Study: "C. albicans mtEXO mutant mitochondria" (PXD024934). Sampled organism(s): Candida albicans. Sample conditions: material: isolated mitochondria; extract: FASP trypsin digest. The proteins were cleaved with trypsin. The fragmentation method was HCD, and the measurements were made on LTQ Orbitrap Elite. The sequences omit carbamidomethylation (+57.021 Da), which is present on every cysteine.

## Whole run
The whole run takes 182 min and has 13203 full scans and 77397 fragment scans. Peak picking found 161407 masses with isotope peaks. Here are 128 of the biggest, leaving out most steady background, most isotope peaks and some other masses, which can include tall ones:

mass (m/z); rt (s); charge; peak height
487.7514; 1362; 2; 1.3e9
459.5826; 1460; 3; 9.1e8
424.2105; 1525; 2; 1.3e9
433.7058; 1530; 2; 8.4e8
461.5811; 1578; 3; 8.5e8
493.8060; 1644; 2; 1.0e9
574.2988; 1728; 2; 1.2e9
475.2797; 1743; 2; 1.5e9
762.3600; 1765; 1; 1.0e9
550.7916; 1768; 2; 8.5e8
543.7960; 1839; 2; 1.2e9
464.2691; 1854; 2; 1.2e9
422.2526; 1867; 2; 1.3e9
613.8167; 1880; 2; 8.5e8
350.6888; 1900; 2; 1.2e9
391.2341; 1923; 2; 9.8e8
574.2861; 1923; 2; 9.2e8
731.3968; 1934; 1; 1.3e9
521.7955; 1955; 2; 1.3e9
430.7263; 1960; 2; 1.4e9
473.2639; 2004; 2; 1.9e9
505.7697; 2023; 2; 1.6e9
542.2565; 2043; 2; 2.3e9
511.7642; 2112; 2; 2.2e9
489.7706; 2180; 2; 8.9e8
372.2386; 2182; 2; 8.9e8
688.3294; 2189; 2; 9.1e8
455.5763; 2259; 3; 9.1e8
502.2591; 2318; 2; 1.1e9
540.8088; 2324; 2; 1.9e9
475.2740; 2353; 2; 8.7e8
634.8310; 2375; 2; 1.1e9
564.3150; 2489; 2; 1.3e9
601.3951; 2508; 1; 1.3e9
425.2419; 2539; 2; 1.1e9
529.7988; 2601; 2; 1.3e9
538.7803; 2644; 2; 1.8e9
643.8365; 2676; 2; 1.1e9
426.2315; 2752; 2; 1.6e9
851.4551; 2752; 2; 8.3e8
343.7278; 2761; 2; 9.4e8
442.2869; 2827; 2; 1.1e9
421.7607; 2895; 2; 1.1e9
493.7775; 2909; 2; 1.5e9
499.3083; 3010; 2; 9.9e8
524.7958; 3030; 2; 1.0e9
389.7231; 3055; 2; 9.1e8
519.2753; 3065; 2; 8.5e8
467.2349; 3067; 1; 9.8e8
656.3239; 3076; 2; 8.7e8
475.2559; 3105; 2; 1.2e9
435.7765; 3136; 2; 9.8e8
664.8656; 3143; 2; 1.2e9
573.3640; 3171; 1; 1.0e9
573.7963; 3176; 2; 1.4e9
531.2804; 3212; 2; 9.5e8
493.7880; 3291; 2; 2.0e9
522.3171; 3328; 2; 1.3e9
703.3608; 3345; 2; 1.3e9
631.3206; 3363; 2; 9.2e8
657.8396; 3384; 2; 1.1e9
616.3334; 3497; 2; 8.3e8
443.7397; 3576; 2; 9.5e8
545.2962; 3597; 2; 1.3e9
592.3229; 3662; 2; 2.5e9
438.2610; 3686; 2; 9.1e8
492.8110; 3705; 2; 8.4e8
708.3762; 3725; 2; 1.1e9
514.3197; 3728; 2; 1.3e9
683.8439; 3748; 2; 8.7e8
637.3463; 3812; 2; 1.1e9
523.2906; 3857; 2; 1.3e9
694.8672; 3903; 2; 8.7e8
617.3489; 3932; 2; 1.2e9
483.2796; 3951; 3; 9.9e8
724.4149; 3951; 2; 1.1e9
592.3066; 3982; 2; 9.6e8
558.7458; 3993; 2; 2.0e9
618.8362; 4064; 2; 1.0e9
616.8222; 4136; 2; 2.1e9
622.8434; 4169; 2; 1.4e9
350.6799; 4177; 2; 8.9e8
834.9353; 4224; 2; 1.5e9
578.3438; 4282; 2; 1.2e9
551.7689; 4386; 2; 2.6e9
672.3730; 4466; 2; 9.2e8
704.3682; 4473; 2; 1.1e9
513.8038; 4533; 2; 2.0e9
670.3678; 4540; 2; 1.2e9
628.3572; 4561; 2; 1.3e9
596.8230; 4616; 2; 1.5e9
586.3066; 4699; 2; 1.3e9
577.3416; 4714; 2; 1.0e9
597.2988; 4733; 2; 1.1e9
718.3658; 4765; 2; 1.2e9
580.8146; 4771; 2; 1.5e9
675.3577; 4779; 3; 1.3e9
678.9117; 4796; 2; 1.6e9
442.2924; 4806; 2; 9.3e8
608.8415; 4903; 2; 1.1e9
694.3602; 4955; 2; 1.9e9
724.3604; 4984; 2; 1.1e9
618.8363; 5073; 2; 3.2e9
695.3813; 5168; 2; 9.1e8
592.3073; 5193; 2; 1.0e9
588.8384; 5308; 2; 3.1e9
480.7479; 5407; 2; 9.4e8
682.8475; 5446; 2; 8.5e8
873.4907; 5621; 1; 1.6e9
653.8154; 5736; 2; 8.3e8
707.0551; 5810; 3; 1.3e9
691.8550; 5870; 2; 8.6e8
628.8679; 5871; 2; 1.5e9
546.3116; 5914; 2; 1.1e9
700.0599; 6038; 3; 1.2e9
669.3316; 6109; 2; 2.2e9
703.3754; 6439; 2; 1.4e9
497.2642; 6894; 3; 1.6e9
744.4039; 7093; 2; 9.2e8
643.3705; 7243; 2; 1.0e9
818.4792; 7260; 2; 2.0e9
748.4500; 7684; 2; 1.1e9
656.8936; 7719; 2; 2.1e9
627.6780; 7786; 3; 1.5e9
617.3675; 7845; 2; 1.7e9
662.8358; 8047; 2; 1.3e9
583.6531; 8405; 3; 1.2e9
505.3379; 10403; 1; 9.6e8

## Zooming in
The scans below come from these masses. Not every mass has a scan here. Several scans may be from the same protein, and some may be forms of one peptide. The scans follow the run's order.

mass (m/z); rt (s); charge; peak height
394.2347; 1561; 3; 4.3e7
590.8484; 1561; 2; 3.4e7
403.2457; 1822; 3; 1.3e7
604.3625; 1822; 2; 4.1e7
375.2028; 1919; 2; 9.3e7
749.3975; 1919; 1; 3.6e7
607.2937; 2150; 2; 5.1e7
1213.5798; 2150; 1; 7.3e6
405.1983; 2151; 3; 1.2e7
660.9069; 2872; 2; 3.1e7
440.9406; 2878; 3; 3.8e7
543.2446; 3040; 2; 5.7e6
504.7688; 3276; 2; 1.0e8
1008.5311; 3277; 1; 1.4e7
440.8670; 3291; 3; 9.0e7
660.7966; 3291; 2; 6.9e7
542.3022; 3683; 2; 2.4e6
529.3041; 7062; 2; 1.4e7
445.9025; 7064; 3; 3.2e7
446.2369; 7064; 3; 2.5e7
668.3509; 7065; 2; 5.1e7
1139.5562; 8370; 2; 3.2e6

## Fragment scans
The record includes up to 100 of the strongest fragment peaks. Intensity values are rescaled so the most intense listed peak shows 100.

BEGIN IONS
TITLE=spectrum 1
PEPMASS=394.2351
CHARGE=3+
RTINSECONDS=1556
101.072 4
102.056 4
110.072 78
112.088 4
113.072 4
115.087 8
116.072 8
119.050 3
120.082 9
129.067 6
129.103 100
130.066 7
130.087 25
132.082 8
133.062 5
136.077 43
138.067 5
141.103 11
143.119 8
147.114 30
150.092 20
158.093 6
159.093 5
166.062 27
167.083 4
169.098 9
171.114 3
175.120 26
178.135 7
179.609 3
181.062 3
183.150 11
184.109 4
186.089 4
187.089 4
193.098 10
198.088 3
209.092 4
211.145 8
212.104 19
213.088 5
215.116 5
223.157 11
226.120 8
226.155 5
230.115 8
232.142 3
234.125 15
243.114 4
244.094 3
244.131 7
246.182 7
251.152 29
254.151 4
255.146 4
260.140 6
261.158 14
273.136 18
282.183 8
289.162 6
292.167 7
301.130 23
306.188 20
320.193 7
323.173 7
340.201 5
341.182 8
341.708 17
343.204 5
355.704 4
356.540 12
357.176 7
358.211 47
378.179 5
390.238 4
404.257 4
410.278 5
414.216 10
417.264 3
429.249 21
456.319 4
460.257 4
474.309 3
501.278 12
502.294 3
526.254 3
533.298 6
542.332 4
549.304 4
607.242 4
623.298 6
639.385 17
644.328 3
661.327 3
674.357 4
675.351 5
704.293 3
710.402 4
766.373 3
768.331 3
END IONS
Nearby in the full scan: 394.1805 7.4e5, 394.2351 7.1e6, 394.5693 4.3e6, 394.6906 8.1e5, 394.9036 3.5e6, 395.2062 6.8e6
What each peak is: 129.103 y1-H2O, 110.072 immonium H, 358.211 y3, 136.077 immonium Y, 147.114 y1, 251.152 b2, 130.087 y1-NH3, 429.249 y4, 639.385 y6, 261.158 y2, 356.540 y9+++, 223.157 a2, 414.216 b3, 341.182 y3-NH3, 282.183 internal PLA, 244.131 y2-NH3, 320.193 y6++, 340.201 y3-H2O, 410.278 internal KPLA, 542.332 y5, 179.609 y3++
Peptide candidates:
1. IHYKPLAPNK: 0.99

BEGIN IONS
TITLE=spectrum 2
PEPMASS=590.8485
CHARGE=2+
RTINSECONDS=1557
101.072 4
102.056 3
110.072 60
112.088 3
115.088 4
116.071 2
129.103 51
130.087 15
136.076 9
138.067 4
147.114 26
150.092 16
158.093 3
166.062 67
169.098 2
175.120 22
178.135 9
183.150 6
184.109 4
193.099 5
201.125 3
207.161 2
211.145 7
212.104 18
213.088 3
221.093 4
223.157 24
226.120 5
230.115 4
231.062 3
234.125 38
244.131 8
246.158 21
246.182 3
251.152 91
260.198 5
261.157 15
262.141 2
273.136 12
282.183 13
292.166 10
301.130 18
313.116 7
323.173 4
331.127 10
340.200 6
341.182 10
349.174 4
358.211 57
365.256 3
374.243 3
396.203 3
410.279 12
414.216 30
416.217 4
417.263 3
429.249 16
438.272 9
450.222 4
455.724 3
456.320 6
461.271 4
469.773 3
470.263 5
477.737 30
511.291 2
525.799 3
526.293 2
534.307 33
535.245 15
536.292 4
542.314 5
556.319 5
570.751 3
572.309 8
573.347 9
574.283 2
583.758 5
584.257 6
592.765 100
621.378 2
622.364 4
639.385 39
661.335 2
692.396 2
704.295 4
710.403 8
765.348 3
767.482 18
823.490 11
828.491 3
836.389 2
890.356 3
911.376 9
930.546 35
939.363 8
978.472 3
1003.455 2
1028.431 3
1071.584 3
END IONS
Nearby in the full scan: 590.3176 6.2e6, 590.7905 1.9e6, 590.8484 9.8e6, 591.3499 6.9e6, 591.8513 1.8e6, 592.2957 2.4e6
The same neutral mass as scan 1, at another charge and at about the same time. The peaks in common include scan 1's b2, b3, y1, y2, y3, y4 and y6.
What each peak is: 251.152 b2, 110.072 immonium H, 358.211 y3, 129.103 y1-H2O, 639.385 y6, 930.546 y8, 534.307 y9++, 414.216 b3, 147.114 y1, 223.157 a2, 767.482 y7, 301.130 internal HY, 212.104 internal PN, 429.249 y4, 130.087 y1-NH3, 261.157 y2, 282.183 internal PLA, 410.279 internal KPLA, 273.136 internal HY-CO, 823.490 b7, 341.182 y3-NH3, 292.166 internal YK, 136.076 immonium Y, 244.131 y2-NH3, 211.145 internal PL, 340.200 y3-H2O, 183.150 internal PL-CO, 542.314 b4, 622.364 y6-NH3, 184.109 internal PN-CO, 525.799 y9-NH3++, 396.203 b3-H2O, 169.098 internal AP
Peptide candidates:
1. IHYKPLAPNK: 0.99

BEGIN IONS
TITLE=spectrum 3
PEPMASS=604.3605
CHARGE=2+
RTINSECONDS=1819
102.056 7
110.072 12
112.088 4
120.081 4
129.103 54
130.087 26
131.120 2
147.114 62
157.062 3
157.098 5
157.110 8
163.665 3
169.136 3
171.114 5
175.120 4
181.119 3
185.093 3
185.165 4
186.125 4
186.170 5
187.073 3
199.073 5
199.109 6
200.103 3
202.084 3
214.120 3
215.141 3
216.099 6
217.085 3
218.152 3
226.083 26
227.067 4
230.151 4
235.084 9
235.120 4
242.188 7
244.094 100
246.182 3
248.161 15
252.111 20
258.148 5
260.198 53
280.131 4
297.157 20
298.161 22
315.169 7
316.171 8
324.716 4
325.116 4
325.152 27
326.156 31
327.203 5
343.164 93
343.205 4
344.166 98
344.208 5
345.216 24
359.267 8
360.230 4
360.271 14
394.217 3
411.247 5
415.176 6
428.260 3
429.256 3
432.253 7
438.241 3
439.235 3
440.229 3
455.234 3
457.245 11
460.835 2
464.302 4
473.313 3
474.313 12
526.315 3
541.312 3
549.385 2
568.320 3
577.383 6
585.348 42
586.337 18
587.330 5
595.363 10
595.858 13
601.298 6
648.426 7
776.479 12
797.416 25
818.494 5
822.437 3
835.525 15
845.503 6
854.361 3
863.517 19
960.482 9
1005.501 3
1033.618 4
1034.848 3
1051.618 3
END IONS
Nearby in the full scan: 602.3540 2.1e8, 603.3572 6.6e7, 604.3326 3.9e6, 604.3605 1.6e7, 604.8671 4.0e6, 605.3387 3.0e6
What each peak is: 147.114 y1, 129.103 y1-H2O, 130.087 y1-NH3, 345.216 y3, 863.517 b8, 248.161 y2, 835.525 a8, 595.858 p-NH3++, 776.479 b7, 595.363 p-H2O++, 316.171 y6++, 432.253 y4, 648.426 b6, 577.383 b5, 845.503 b8-H2O, 327.203 y3-H2O, 1033.618 y10-H2O, 464.302 b4, 112.088 immonium R-NH3, 324.716 b6++, 230.151 y2-H2O, 526.315 y10++, 429.256 y8++, 1051.618 y10
Peptide candidates:
1. RPPIIAQSPTK: 0.90

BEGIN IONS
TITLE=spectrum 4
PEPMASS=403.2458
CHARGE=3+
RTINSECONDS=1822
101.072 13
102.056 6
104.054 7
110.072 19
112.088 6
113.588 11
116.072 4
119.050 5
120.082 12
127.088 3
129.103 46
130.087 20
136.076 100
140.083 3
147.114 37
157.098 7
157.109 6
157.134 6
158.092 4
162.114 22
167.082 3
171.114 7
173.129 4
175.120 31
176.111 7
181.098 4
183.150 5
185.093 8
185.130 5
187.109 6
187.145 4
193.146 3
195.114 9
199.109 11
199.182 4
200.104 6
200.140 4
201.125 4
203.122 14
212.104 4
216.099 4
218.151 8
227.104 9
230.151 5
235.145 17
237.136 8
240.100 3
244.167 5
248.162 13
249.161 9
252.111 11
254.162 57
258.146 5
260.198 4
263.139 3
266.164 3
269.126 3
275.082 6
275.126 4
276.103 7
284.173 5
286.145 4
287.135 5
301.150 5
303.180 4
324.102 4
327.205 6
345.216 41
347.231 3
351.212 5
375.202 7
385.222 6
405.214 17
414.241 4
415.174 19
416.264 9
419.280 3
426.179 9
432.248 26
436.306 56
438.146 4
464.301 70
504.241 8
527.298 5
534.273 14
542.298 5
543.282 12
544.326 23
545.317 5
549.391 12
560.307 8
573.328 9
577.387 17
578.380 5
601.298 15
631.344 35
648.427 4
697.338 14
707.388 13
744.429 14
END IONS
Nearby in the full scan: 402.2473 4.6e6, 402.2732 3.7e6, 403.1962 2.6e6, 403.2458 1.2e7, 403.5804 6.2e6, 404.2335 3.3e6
Same neutral mass as scan 3, in a different charge state and at about the same time. Shared peaks include scan 3's b4, b5, b6, y1, y2, y3 and y4.
What each peak is: 464.301 b4, 254.162 b2, 436.306 a4, 129.103 y1-H2O, 345.216 y3, 147.114 y1, 631.344 y6, 432.248 y4, 130.087 y1-NH3, 577.387 b5, 744.429 y7, 248.162 y2, 101.072 immonium Q, 543.282 y5-NH3, 549.391 a5, 560.307 y5, 237.136 b2-NH3, 176.111 b3++, 112.088 immonium R-NH3, 327.205 y3-H2O, 230.151 y2-H2O, 351.212 b3, 542.298 y5-H2O, 287.135 internal AQS, 116.072 y2-NH3++, 414.241 y4-H2O, 648.427 b6, 269.126 internal AQS-H2O
Peptide candidates:
1. RPPIIAQSPTK: 0.99

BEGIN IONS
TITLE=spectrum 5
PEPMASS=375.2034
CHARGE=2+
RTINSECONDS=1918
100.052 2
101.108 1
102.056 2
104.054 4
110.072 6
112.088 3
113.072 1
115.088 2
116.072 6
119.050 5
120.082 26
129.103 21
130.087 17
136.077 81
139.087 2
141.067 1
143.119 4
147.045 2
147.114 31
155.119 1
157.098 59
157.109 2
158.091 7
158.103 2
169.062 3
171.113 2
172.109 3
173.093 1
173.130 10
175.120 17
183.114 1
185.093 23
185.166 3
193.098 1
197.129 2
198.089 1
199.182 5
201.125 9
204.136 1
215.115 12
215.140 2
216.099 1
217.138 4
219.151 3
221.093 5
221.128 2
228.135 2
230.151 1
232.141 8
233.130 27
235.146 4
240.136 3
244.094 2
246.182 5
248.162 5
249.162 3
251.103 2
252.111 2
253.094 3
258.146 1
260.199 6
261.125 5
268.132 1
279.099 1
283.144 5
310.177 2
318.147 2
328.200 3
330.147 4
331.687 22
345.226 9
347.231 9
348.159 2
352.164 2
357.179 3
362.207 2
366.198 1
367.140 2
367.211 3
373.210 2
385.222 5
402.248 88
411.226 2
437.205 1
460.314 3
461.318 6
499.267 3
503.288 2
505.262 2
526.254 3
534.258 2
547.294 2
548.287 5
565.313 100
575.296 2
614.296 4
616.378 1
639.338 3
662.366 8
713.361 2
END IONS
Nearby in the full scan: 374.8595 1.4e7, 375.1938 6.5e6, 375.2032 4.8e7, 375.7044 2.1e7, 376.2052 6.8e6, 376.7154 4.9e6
What each peak is: 565.313 y5, 402.248 y4, 136.077 immonium Y, 157.098 a2, 233.130 internal PY-CO, 185.093 b2, 331.687 y6++, 175.120 y1, 215.115 y2-NH3, 345.226 y3, 232.141 y2, 662.366 y6, 158.091 y1-NH3, 385.222 y4-NH3, 548.287 y5-NH3, 261.125 internal PY, 221.093 internal YG, 330.147 b3-H2O, 143.119 internal GL-CO, 328.200 y3-NH3, 112.088 immonium R-NH3, 171.113 internal GL, 318.147 internal PYG, 157.109 y1-H2O, 158.103 a2 iso1, 228.135 internal GLG, 348.159 b3, 366.198 p-H2O++, 193.098 internal YG-CO
Peptide candidates:
1. SPYGLGR: 0.99

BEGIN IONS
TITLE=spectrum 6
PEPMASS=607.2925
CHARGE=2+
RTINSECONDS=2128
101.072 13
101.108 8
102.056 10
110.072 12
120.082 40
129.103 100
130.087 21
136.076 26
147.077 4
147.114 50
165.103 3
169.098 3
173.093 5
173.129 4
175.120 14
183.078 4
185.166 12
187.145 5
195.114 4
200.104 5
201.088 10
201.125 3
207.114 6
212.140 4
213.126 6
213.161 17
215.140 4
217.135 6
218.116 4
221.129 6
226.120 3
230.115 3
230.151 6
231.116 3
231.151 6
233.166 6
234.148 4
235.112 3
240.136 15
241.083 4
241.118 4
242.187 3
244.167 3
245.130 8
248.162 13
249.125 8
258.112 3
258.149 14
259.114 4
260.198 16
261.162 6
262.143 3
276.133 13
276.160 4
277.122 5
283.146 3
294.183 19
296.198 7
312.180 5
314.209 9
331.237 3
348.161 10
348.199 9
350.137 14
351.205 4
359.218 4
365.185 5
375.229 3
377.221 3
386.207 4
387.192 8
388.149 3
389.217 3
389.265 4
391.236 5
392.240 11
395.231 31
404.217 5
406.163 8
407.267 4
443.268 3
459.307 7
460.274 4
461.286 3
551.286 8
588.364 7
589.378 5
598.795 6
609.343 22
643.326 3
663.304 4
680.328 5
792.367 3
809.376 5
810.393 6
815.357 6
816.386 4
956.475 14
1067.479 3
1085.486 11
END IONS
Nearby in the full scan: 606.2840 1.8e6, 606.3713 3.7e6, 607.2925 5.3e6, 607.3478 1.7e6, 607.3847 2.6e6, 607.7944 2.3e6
What each peak is: 129.103 y1-H2O, 147.114 y1, 120.082 immonium F, 130.087 y1-NH3, 240.136 b2-H2O, 258.149 b2, 101.072 immonium Q, 1085.486 y8, 102.056 immonium E, 101.108 a1, 551.286 y4, 387.192 y3-NH3, 406.163 internal EFE, 230.151 a2, 809.376 y6, 404.217 y3, 680.328 y5, 386.207 y3-H2O, 241.118 b2-NH3, 276.160 y2, 663.304 b5, 1067.479 b8, 792.367 b6-H2O, 377.221 a3
Peptide candidates:
1. KEFEEFQEK: 0.99

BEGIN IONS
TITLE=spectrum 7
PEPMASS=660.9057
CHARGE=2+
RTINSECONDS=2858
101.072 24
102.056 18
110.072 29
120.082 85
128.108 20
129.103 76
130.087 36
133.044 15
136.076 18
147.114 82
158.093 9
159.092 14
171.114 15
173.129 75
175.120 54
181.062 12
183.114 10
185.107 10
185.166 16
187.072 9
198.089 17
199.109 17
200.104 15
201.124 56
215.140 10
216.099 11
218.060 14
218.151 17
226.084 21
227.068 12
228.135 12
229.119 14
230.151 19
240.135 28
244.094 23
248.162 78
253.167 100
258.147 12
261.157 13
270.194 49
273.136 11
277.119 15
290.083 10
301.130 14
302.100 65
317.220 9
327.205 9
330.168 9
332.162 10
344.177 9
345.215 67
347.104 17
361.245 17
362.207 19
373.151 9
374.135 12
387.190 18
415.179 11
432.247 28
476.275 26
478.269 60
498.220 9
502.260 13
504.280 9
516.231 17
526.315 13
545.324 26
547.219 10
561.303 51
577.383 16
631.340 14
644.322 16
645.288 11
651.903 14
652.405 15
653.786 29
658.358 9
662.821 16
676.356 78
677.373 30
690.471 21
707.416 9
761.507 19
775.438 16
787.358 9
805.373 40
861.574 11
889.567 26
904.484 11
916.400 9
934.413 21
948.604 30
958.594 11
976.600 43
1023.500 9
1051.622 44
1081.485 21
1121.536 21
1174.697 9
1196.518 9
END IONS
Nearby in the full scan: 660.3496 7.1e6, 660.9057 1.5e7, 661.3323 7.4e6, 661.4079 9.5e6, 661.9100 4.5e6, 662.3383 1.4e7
Compared with scan 4, the neutral mass is about 113.08 Da heavier. Shared peaks include scan 4's y1, y2, y3, y4 and y6. Shifted by that mass: that scan's b4 to 577.383 (b5 here), b5 to 690.471 (b6 here), b6 to 761.507 (b7 here).
What each peak is: 253.167 b2-NH3, 147.114 y1, 248.162 y2, 129.103 y1-H2O, 345.215 y3, 270.194 b2, 1051.622 y10, 976.600 b9, 130.087 y1-NH3, 948.604 a9, 432.247 y4, 889.567 b8, 101.072 immonium Q, 690.471 b6, 761.507 b7, 230.151 y2-H2O, 577.383 b5, 652.405 p-H2O++ iso1, 631.340 y6, 651.903 p-H2O++, 526.315 y10++, 958.594 b9-H2O, 861.574 a8, 327.205 y3-H2O, 1174.697 b11
Peptide candidates:
1. IRPPIIAQSPTK: 0.99
Likely also present: VTGCEVPTPYAK (2+), giving 201.124 b2, 218.151 y2, 258.147 b3, 478.269 y4, 547.219 b5, 775.438 y7, 904.484 y8, 1121.536 y10

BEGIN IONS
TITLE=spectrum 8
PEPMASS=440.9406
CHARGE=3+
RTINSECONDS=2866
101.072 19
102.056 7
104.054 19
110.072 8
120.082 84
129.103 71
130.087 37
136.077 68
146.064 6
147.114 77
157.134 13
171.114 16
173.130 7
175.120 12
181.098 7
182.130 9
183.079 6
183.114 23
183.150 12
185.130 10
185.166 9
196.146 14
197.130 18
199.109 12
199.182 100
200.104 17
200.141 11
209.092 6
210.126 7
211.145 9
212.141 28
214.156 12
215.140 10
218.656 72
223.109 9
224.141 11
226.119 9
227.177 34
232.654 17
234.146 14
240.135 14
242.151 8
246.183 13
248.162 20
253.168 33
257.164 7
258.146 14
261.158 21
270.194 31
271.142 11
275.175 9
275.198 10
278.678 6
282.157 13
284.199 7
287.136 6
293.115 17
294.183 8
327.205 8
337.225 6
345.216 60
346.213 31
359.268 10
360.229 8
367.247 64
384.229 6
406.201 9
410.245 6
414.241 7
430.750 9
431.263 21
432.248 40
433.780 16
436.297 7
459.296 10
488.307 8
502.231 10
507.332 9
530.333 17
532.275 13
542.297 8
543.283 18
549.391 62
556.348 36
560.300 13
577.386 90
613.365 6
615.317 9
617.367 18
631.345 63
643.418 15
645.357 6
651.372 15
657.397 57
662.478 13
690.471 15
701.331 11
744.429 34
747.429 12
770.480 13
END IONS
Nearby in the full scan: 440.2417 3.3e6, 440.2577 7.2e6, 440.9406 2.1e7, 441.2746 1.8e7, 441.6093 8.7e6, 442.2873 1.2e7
The same neutral mass as scan 7, at another charge and at about the same time. Shared peaks include that scan's b2, b5, b6, y1, y2, y3, y4 and y6.
What each peak is: 577.386 b5, 147.114 y1, 129.103 y1-H2O, 367.247 b3, 631.345 y6, 549.391 a5, 345.216 y3, 432.248 y4, 130.087 y1-NH3, 744.429 y7, 253.168 b2-NH3, 270.194 b2, 248.162 y2, 101.072 immonium Q, 543.283 y5-NH3, 232.654 b4++, 690.471 b6, 662.478 a6, 175.120 b3-H2O++, 224.141 b4-NH3++, 542.297 y5-H2O, 327.205 y3-H2O, 414.241 y4-H2O, 337.225 b6-NH3++, 287.136 internal AQS
Peptide candidates:
1. IRPPIIAQSPTK: 0.99

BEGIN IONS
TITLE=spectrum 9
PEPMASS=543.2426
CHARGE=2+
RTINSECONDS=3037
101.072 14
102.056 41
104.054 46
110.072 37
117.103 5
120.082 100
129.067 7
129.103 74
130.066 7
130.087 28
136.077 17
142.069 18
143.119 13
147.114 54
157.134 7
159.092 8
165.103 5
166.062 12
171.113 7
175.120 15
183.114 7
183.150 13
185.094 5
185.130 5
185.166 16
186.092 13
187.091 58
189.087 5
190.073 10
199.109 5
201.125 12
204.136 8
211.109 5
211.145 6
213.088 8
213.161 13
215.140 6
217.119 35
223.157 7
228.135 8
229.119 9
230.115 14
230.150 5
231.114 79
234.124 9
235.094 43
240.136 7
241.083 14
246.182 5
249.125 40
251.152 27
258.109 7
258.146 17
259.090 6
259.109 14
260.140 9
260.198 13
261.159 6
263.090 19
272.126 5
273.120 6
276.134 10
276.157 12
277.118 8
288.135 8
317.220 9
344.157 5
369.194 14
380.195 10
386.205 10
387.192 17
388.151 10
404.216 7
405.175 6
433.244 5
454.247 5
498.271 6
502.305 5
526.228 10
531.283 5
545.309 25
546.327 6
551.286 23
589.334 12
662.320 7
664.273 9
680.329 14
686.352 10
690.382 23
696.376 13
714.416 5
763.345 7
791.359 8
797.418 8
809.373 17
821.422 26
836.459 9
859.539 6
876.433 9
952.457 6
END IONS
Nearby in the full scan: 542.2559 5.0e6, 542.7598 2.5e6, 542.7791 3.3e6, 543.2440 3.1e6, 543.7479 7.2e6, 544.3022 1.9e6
Compared with scan 6, the neutral mass is about 128.10 Da lighter. Shared peaks include that scan's y1, y2, y3, y4, y5 and y6.
What each peak is: 120.082 immonium F, 129.103 y1-H2O, 147.114 y1, 102.056 a1, 249.125 a2, 130.087 y1-NH3, 551.286 y4, 809.373 y6, 387.192 y3-NH3, 258.146 y2-H2O, 680.329 y5, 101.072 immonium Q, 259.109 b2-H2O, 276.157 y2, 388.151 b3-H2O, 386.205 y3-H2O, 791.359 y6-H2O, 277.118 b2, 404.216 y3, 662.320 y5-H2O
Peptide candidates:
1. EFEEFQEK: 0.90

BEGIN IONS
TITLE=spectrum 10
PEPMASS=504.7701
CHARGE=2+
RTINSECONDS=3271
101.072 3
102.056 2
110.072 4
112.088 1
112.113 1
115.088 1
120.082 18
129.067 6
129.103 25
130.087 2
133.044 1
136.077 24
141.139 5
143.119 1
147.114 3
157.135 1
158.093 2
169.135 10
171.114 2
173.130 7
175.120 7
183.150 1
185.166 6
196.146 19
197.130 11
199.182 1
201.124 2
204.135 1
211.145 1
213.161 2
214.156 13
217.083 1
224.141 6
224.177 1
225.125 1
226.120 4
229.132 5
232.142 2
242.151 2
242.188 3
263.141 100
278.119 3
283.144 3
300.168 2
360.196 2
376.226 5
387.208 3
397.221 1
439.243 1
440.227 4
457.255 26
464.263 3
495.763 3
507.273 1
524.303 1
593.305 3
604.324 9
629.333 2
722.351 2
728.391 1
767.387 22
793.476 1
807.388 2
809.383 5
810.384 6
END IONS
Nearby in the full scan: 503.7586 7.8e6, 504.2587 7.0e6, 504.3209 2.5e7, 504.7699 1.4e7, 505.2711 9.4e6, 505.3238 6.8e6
What each peak is: 457.255 y4, 136.077 immonium Y, 767.387 y6, 120.082 immonium F, 214.156 a2, 604.324 y5, 175.120 y1, 224.141 b2-H2O, 229.132 y4++, 440.227 y4-NH3, 387.208 b3-H2O, 495.763 p-H2O++, 101.072 a1, 242.151 b2, 232.142 y2, 158.093 y1-NH3, 225.125 b2-NH3, 112.088 immonium R-NH3, 439.243 y4-H2O
Peptide candidates:
1. QIYFPQGR: 0.99

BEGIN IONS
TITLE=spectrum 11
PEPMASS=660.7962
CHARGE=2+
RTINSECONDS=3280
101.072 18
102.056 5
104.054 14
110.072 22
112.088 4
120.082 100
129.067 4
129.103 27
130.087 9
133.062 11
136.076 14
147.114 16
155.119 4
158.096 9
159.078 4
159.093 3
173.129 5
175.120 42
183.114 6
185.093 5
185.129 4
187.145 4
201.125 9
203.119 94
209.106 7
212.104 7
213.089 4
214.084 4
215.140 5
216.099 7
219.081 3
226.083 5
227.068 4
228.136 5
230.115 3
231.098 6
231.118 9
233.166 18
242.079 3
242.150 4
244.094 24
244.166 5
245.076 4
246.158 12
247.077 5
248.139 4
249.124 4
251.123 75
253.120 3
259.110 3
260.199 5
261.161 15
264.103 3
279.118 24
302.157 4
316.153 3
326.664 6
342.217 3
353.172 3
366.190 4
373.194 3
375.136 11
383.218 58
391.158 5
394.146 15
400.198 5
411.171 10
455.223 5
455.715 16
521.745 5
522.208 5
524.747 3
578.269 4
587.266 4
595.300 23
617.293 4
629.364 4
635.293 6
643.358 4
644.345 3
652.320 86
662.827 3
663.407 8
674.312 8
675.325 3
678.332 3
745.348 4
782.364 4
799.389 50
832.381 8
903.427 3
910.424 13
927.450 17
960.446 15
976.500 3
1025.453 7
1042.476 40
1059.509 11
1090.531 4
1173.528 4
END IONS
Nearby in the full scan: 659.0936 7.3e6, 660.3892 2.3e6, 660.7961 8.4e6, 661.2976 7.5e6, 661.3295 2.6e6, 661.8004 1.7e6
What each peak is: 120.082 immonium F, 652.320 y6, 251.123 a2, 383.218 y3, 799.389 y7, 175.120 y1, 1042.476 y9, 244.094 internal DQ, 279.118 b2, 595.300 y5, 110.072 immonium H, 101.072 immonium Q, 927.450 y8, 455.715 y8-NH3++, 394.146 b3, 104.054 immonium M, 910.424 y8-NH3, 246.158 y2, 375.136 internal MDQ, 1025.453 y9-NH3, 216.099 internal DQ-CO, 209.106 internal HA, 635.293 y6-NH3, 326.664 y6++, 455.223 y8-H2O++, 521.745 y9++, 185.093 internal PD-CO, 400.198 y7++, 247.077 internal MD, 522.208 b4, 112.088 immonium R-NH3, 1173.528 y10, 213.089 internal PD, 366.190 y3-NH3, 782.364 y7-NH3, 587.266 y10++, 578.269 y5-NH3, 219.081 internal MD-CO
Peptide candidates:
1. FMDQFGPDHAR: 0.99

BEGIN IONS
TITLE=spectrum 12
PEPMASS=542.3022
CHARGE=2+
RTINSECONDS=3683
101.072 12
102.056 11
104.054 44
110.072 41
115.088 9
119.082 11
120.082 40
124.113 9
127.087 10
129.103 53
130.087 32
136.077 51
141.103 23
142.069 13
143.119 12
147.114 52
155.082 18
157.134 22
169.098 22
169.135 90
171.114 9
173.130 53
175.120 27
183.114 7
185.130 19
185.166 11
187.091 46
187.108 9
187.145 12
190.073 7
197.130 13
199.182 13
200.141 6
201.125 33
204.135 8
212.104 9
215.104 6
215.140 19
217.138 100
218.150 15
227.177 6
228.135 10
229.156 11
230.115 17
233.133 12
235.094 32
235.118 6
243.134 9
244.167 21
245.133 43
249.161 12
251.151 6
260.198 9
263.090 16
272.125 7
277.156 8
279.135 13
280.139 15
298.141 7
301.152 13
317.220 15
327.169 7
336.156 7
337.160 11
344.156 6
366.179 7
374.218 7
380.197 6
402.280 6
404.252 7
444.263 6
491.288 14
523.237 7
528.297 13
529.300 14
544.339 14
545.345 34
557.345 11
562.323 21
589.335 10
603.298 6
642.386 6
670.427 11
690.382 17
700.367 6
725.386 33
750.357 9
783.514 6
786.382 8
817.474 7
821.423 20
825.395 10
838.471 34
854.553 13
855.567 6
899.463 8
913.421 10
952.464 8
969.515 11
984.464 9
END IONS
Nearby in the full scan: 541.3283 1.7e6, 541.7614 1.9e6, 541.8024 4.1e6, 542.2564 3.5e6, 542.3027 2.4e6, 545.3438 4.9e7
What each peak is: 217.138 a2, 129.103 y1-H2O, 147.114 y1, 136.077 immonium Y, 104.054 immonium M, 245.133 b2, 838.471 y8, 725.386 y7, 201.125 y2-NH3, 130.087 y1-NH3, 562.323 y6, 218.150 y2, 317.220 y3, 491.288 y5, 969.515 y9, 404.252 y4, 200.141 y2-H2O
Peptide candidates:
1. IMLYASSVAK selected as M+1: 0.90

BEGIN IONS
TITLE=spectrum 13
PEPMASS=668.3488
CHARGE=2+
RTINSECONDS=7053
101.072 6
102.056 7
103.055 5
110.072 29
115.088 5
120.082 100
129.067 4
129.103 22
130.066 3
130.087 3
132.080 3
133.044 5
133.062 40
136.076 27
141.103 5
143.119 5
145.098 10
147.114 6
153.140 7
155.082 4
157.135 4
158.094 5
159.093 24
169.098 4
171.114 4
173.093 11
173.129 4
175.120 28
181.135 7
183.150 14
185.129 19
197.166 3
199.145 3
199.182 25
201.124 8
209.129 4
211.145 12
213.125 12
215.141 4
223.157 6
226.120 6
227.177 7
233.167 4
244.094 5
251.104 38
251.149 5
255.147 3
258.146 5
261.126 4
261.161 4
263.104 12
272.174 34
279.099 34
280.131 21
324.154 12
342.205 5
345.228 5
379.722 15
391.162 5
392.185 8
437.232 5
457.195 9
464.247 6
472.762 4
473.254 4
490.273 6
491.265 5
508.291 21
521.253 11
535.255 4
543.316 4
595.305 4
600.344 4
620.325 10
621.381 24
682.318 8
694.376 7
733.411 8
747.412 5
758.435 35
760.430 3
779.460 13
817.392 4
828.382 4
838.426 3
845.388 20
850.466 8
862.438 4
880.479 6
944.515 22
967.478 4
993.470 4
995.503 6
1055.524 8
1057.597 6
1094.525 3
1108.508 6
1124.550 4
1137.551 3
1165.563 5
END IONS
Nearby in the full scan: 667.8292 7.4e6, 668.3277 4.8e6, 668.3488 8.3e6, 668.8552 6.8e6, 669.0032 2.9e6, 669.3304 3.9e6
What each peak is: 251.104 a2, 758.435 y6, 279.099 b2, 110.072 immonium H, 175.120 y1, 136.076 immonium Y, 621.381 y5, 159.093 immonium W, 944.515 y7, 508.291 y4, 379.722 y6++, 392.185 b3, 1057.597 y8, 464.247 y7-NH3++, 158.094 y1-NH3, 437.232 internal LWH, 345.228 y3, 491.265 y4-NH3, 472.762 y7++
Peptide candidates:
1. DYLWHIYGLR: 0.99
Likely also present: KYNEFYPLFN (2+), giving 133.062 y1, 280.131 y2, 490.273 y4, 535.255 b4, 845.388 b6, 1055.524 b8

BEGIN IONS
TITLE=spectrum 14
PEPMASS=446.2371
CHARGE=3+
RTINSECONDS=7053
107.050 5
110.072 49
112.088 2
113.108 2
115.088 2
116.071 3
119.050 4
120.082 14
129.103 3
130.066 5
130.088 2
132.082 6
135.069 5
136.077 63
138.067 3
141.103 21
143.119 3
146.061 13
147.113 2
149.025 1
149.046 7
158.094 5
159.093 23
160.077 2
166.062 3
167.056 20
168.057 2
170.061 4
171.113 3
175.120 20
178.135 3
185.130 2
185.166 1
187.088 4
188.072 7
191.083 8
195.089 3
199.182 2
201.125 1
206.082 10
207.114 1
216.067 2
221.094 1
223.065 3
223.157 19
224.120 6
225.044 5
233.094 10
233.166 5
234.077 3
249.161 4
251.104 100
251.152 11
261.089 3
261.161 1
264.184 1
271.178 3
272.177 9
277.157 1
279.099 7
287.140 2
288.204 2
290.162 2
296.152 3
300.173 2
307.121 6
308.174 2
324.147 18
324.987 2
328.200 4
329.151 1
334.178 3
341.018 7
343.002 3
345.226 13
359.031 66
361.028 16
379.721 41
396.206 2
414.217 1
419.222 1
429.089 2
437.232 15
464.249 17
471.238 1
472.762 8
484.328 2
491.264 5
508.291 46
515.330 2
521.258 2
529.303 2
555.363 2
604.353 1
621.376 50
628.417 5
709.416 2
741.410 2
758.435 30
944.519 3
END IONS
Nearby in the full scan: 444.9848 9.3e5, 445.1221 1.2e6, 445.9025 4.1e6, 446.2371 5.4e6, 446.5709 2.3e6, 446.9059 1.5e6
What each peak is: 251.104 a2, 136.077 immonium Y, 621.376 y5, 110.072 immonium H, 508.291 y4, 379.721 y6++, 758.435 y6, 159.093 immonium W, 175.120 y1, 223.157 internal HI-CO, 324.147 internal WH, 464.249 y7-NH3++, 437.232 internal LWH, 345.226 y3, 251.152 internal HI, 272.177 internal LW-CO, 472.762 y7++, 279.099 b2, 491.264 y4-NH3, 158.094 y1-NH3, 249.161 internal YL-CO, 328.200 y3-NH3, 944.519 y7, 261.089 b2-H2O, 143.119 internal GL-CO, 171.113 internal GL, 271.178 y2-NH3, 296.152 internal WH-CO, 334.178 internal IYG, 529.303 y8++, 112.088 immonium R-NH3, 300.173 internal LW, 288.204 y2, 741.410 y6-NH3, 221.094 internal YG, 604.353 y5-NH3, 414.217 internal HIY, 471.238 internal HIYG, 277.157 internal YL
Peptide candidates:
1. DYLWHIYGLR selected as M+1: 0.99

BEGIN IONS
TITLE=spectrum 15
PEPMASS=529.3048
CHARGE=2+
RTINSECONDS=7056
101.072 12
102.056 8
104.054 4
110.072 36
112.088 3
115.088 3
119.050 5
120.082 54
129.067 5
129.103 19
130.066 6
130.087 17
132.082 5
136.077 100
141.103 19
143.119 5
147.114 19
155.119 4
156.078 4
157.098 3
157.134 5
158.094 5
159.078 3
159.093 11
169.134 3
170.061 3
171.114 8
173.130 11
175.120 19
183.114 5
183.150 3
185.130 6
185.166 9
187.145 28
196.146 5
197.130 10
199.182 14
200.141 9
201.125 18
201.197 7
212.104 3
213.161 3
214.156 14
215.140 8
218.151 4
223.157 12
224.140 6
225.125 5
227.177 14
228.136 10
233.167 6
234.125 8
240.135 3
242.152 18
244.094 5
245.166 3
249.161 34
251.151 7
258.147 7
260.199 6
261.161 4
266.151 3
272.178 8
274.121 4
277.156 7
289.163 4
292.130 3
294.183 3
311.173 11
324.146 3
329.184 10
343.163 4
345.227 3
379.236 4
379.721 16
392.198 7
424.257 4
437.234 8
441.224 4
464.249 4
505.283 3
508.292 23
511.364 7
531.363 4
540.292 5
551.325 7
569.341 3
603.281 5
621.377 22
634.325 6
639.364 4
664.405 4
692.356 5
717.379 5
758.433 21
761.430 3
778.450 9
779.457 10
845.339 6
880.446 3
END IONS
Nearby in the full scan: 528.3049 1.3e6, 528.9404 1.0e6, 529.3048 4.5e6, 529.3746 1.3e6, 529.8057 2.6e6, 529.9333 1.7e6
Against scan 13, this peptide measures about 278.09 Da lighter. Recurring here: scan 13's y1, y3, y4, y5, y6 and y6++.
What each peak is: 136.077 immonium Y, 110.072 immonium H, 508.292 y4, 621.377 y5, 758.433 y6, 175.120 y1, 379.721 y6++, 159.093 immonium W, 272.178 a2, 437.234 b3, 158.094 y1-NH3, 464.249 y7-NH3++, 112.088 immonium R-NH3, 345.227 y3
Peptide candidates:
1. LWHIYGLR: 0.98

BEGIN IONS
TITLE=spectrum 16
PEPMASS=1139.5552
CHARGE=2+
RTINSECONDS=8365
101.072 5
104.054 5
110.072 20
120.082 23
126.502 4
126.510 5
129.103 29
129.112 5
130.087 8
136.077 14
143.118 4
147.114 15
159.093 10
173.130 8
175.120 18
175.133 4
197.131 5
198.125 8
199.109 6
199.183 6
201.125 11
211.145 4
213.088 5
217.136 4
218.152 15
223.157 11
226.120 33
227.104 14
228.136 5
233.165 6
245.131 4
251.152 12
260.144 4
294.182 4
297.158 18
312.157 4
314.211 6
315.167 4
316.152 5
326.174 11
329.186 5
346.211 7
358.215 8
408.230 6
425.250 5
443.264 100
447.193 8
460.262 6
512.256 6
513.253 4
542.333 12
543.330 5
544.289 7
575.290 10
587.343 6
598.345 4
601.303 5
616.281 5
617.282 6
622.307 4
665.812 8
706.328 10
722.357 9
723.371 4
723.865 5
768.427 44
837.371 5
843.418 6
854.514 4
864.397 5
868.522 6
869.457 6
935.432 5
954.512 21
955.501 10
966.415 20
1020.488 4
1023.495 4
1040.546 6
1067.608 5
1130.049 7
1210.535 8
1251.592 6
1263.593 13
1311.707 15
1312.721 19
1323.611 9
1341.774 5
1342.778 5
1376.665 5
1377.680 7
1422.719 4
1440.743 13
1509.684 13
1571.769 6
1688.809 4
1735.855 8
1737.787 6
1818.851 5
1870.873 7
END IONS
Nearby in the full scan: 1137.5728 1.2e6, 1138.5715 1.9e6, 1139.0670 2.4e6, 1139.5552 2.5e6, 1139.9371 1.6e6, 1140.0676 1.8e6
What each peak is: 443.264 y4, 768.427 y7, 226.120 internal PQ, 129.103 y1-H2O, 120.082 immonium F, 954.512 y8, 966.415 b8, 1312.721 y11 iso1, 297.158 internal PQA, 147.114 y1, 1311.707 y11, 218.152 y2, 227.104 internal EP, 1509.684 b12, 1440.743 y12, 542.333 y5, 326.174 internal PEV, 201.125 y2-NH3, 706.328 b6, 575.290 b5, 159.093 immonium W, 1323.611 b11, 447.193 internal MTVD, 1210.535 b10, 130.087 y1-NH3, 198.125 internal PQ-CO, 358.215 internal PFI, 346.211 y3, 1130.049 p-H2O++, 512.256 internal WPEV, 843.418 y14-NH3++, 460.262 b4, 199.109 internal EP-CO, 101.072 immonium Q, 104.054 immonium M, 837.371 b7, 329.186 y3-NH3, 1067.608 y9, 197.131 internal VP, 316.152 internal TVD, 425.250 y4-H2O, 217.136 internal PF-CO, 260.144 b2, 245.131 internal PF
Peptide candidates:
1. KMTVDMMEPFIWPEVPQAK selected as M+1: 0.90

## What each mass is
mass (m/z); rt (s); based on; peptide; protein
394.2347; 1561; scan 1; IHYKPLAPNK; MRP20
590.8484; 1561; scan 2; IHYKPLAPNK; MRP20
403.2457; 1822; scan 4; RPPIIAQSPTK; MRP20
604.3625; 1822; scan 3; RPPIIAQSPTK; MRP20
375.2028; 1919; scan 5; SPYGLGR; MRP20
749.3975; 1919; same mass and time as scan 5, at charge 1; SPYGLGR; MRP20
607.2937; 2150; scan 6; KEFEEFQEK; MRP20
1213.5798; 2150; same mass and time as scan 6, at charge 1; KEFEEFQEK; MRP20
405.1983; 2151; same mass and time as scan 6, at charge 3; KEFEEFQEK; MRP20
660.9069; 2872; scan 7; IRPPIIAQSPTK; MRP20
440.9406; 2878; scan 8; IRPPIIAQSPTK; MRP20
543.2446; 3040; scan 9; EFEEFQEK; MRP20
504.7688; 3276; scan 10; QIYFPQGR; MRP20
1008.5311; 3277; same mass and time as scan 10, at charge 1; QIYFPQGR; MRP20
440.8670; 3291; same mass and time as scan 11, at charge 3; FMDQFGPDHAR; MRP20
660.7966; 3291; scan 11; FMDQFGPDHAR; MRP20
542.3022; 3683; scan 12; IMLYASSVAK selected as M+1; -
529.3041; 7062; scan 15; LWHIYGLR; MRP20
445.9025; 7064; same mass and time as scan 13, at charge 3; DYLWHIYGLR; MRP20
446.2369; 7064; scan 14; DYLWHIYGLR selected as M+1; MRP20
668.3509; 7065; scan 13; DYLWHIYGLR; MRP20
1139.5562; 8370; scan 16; KMTVDMMEPFIWPEVPQAK selected as M+1; MRP20

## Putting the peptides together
- Scans 1, 2, 3, 4, 5, 6, 7, 8, 9, 10, 11, 13, 14, 15 and 16: 11 peptides of Large ribosomal subunit protein uL23m (MRP20, A0A1D8PCJ1). These scans cover residues 22-31, 52-63, 86-105, 119-126, 156-165, 181-187 and 195-213 of its 293 residues.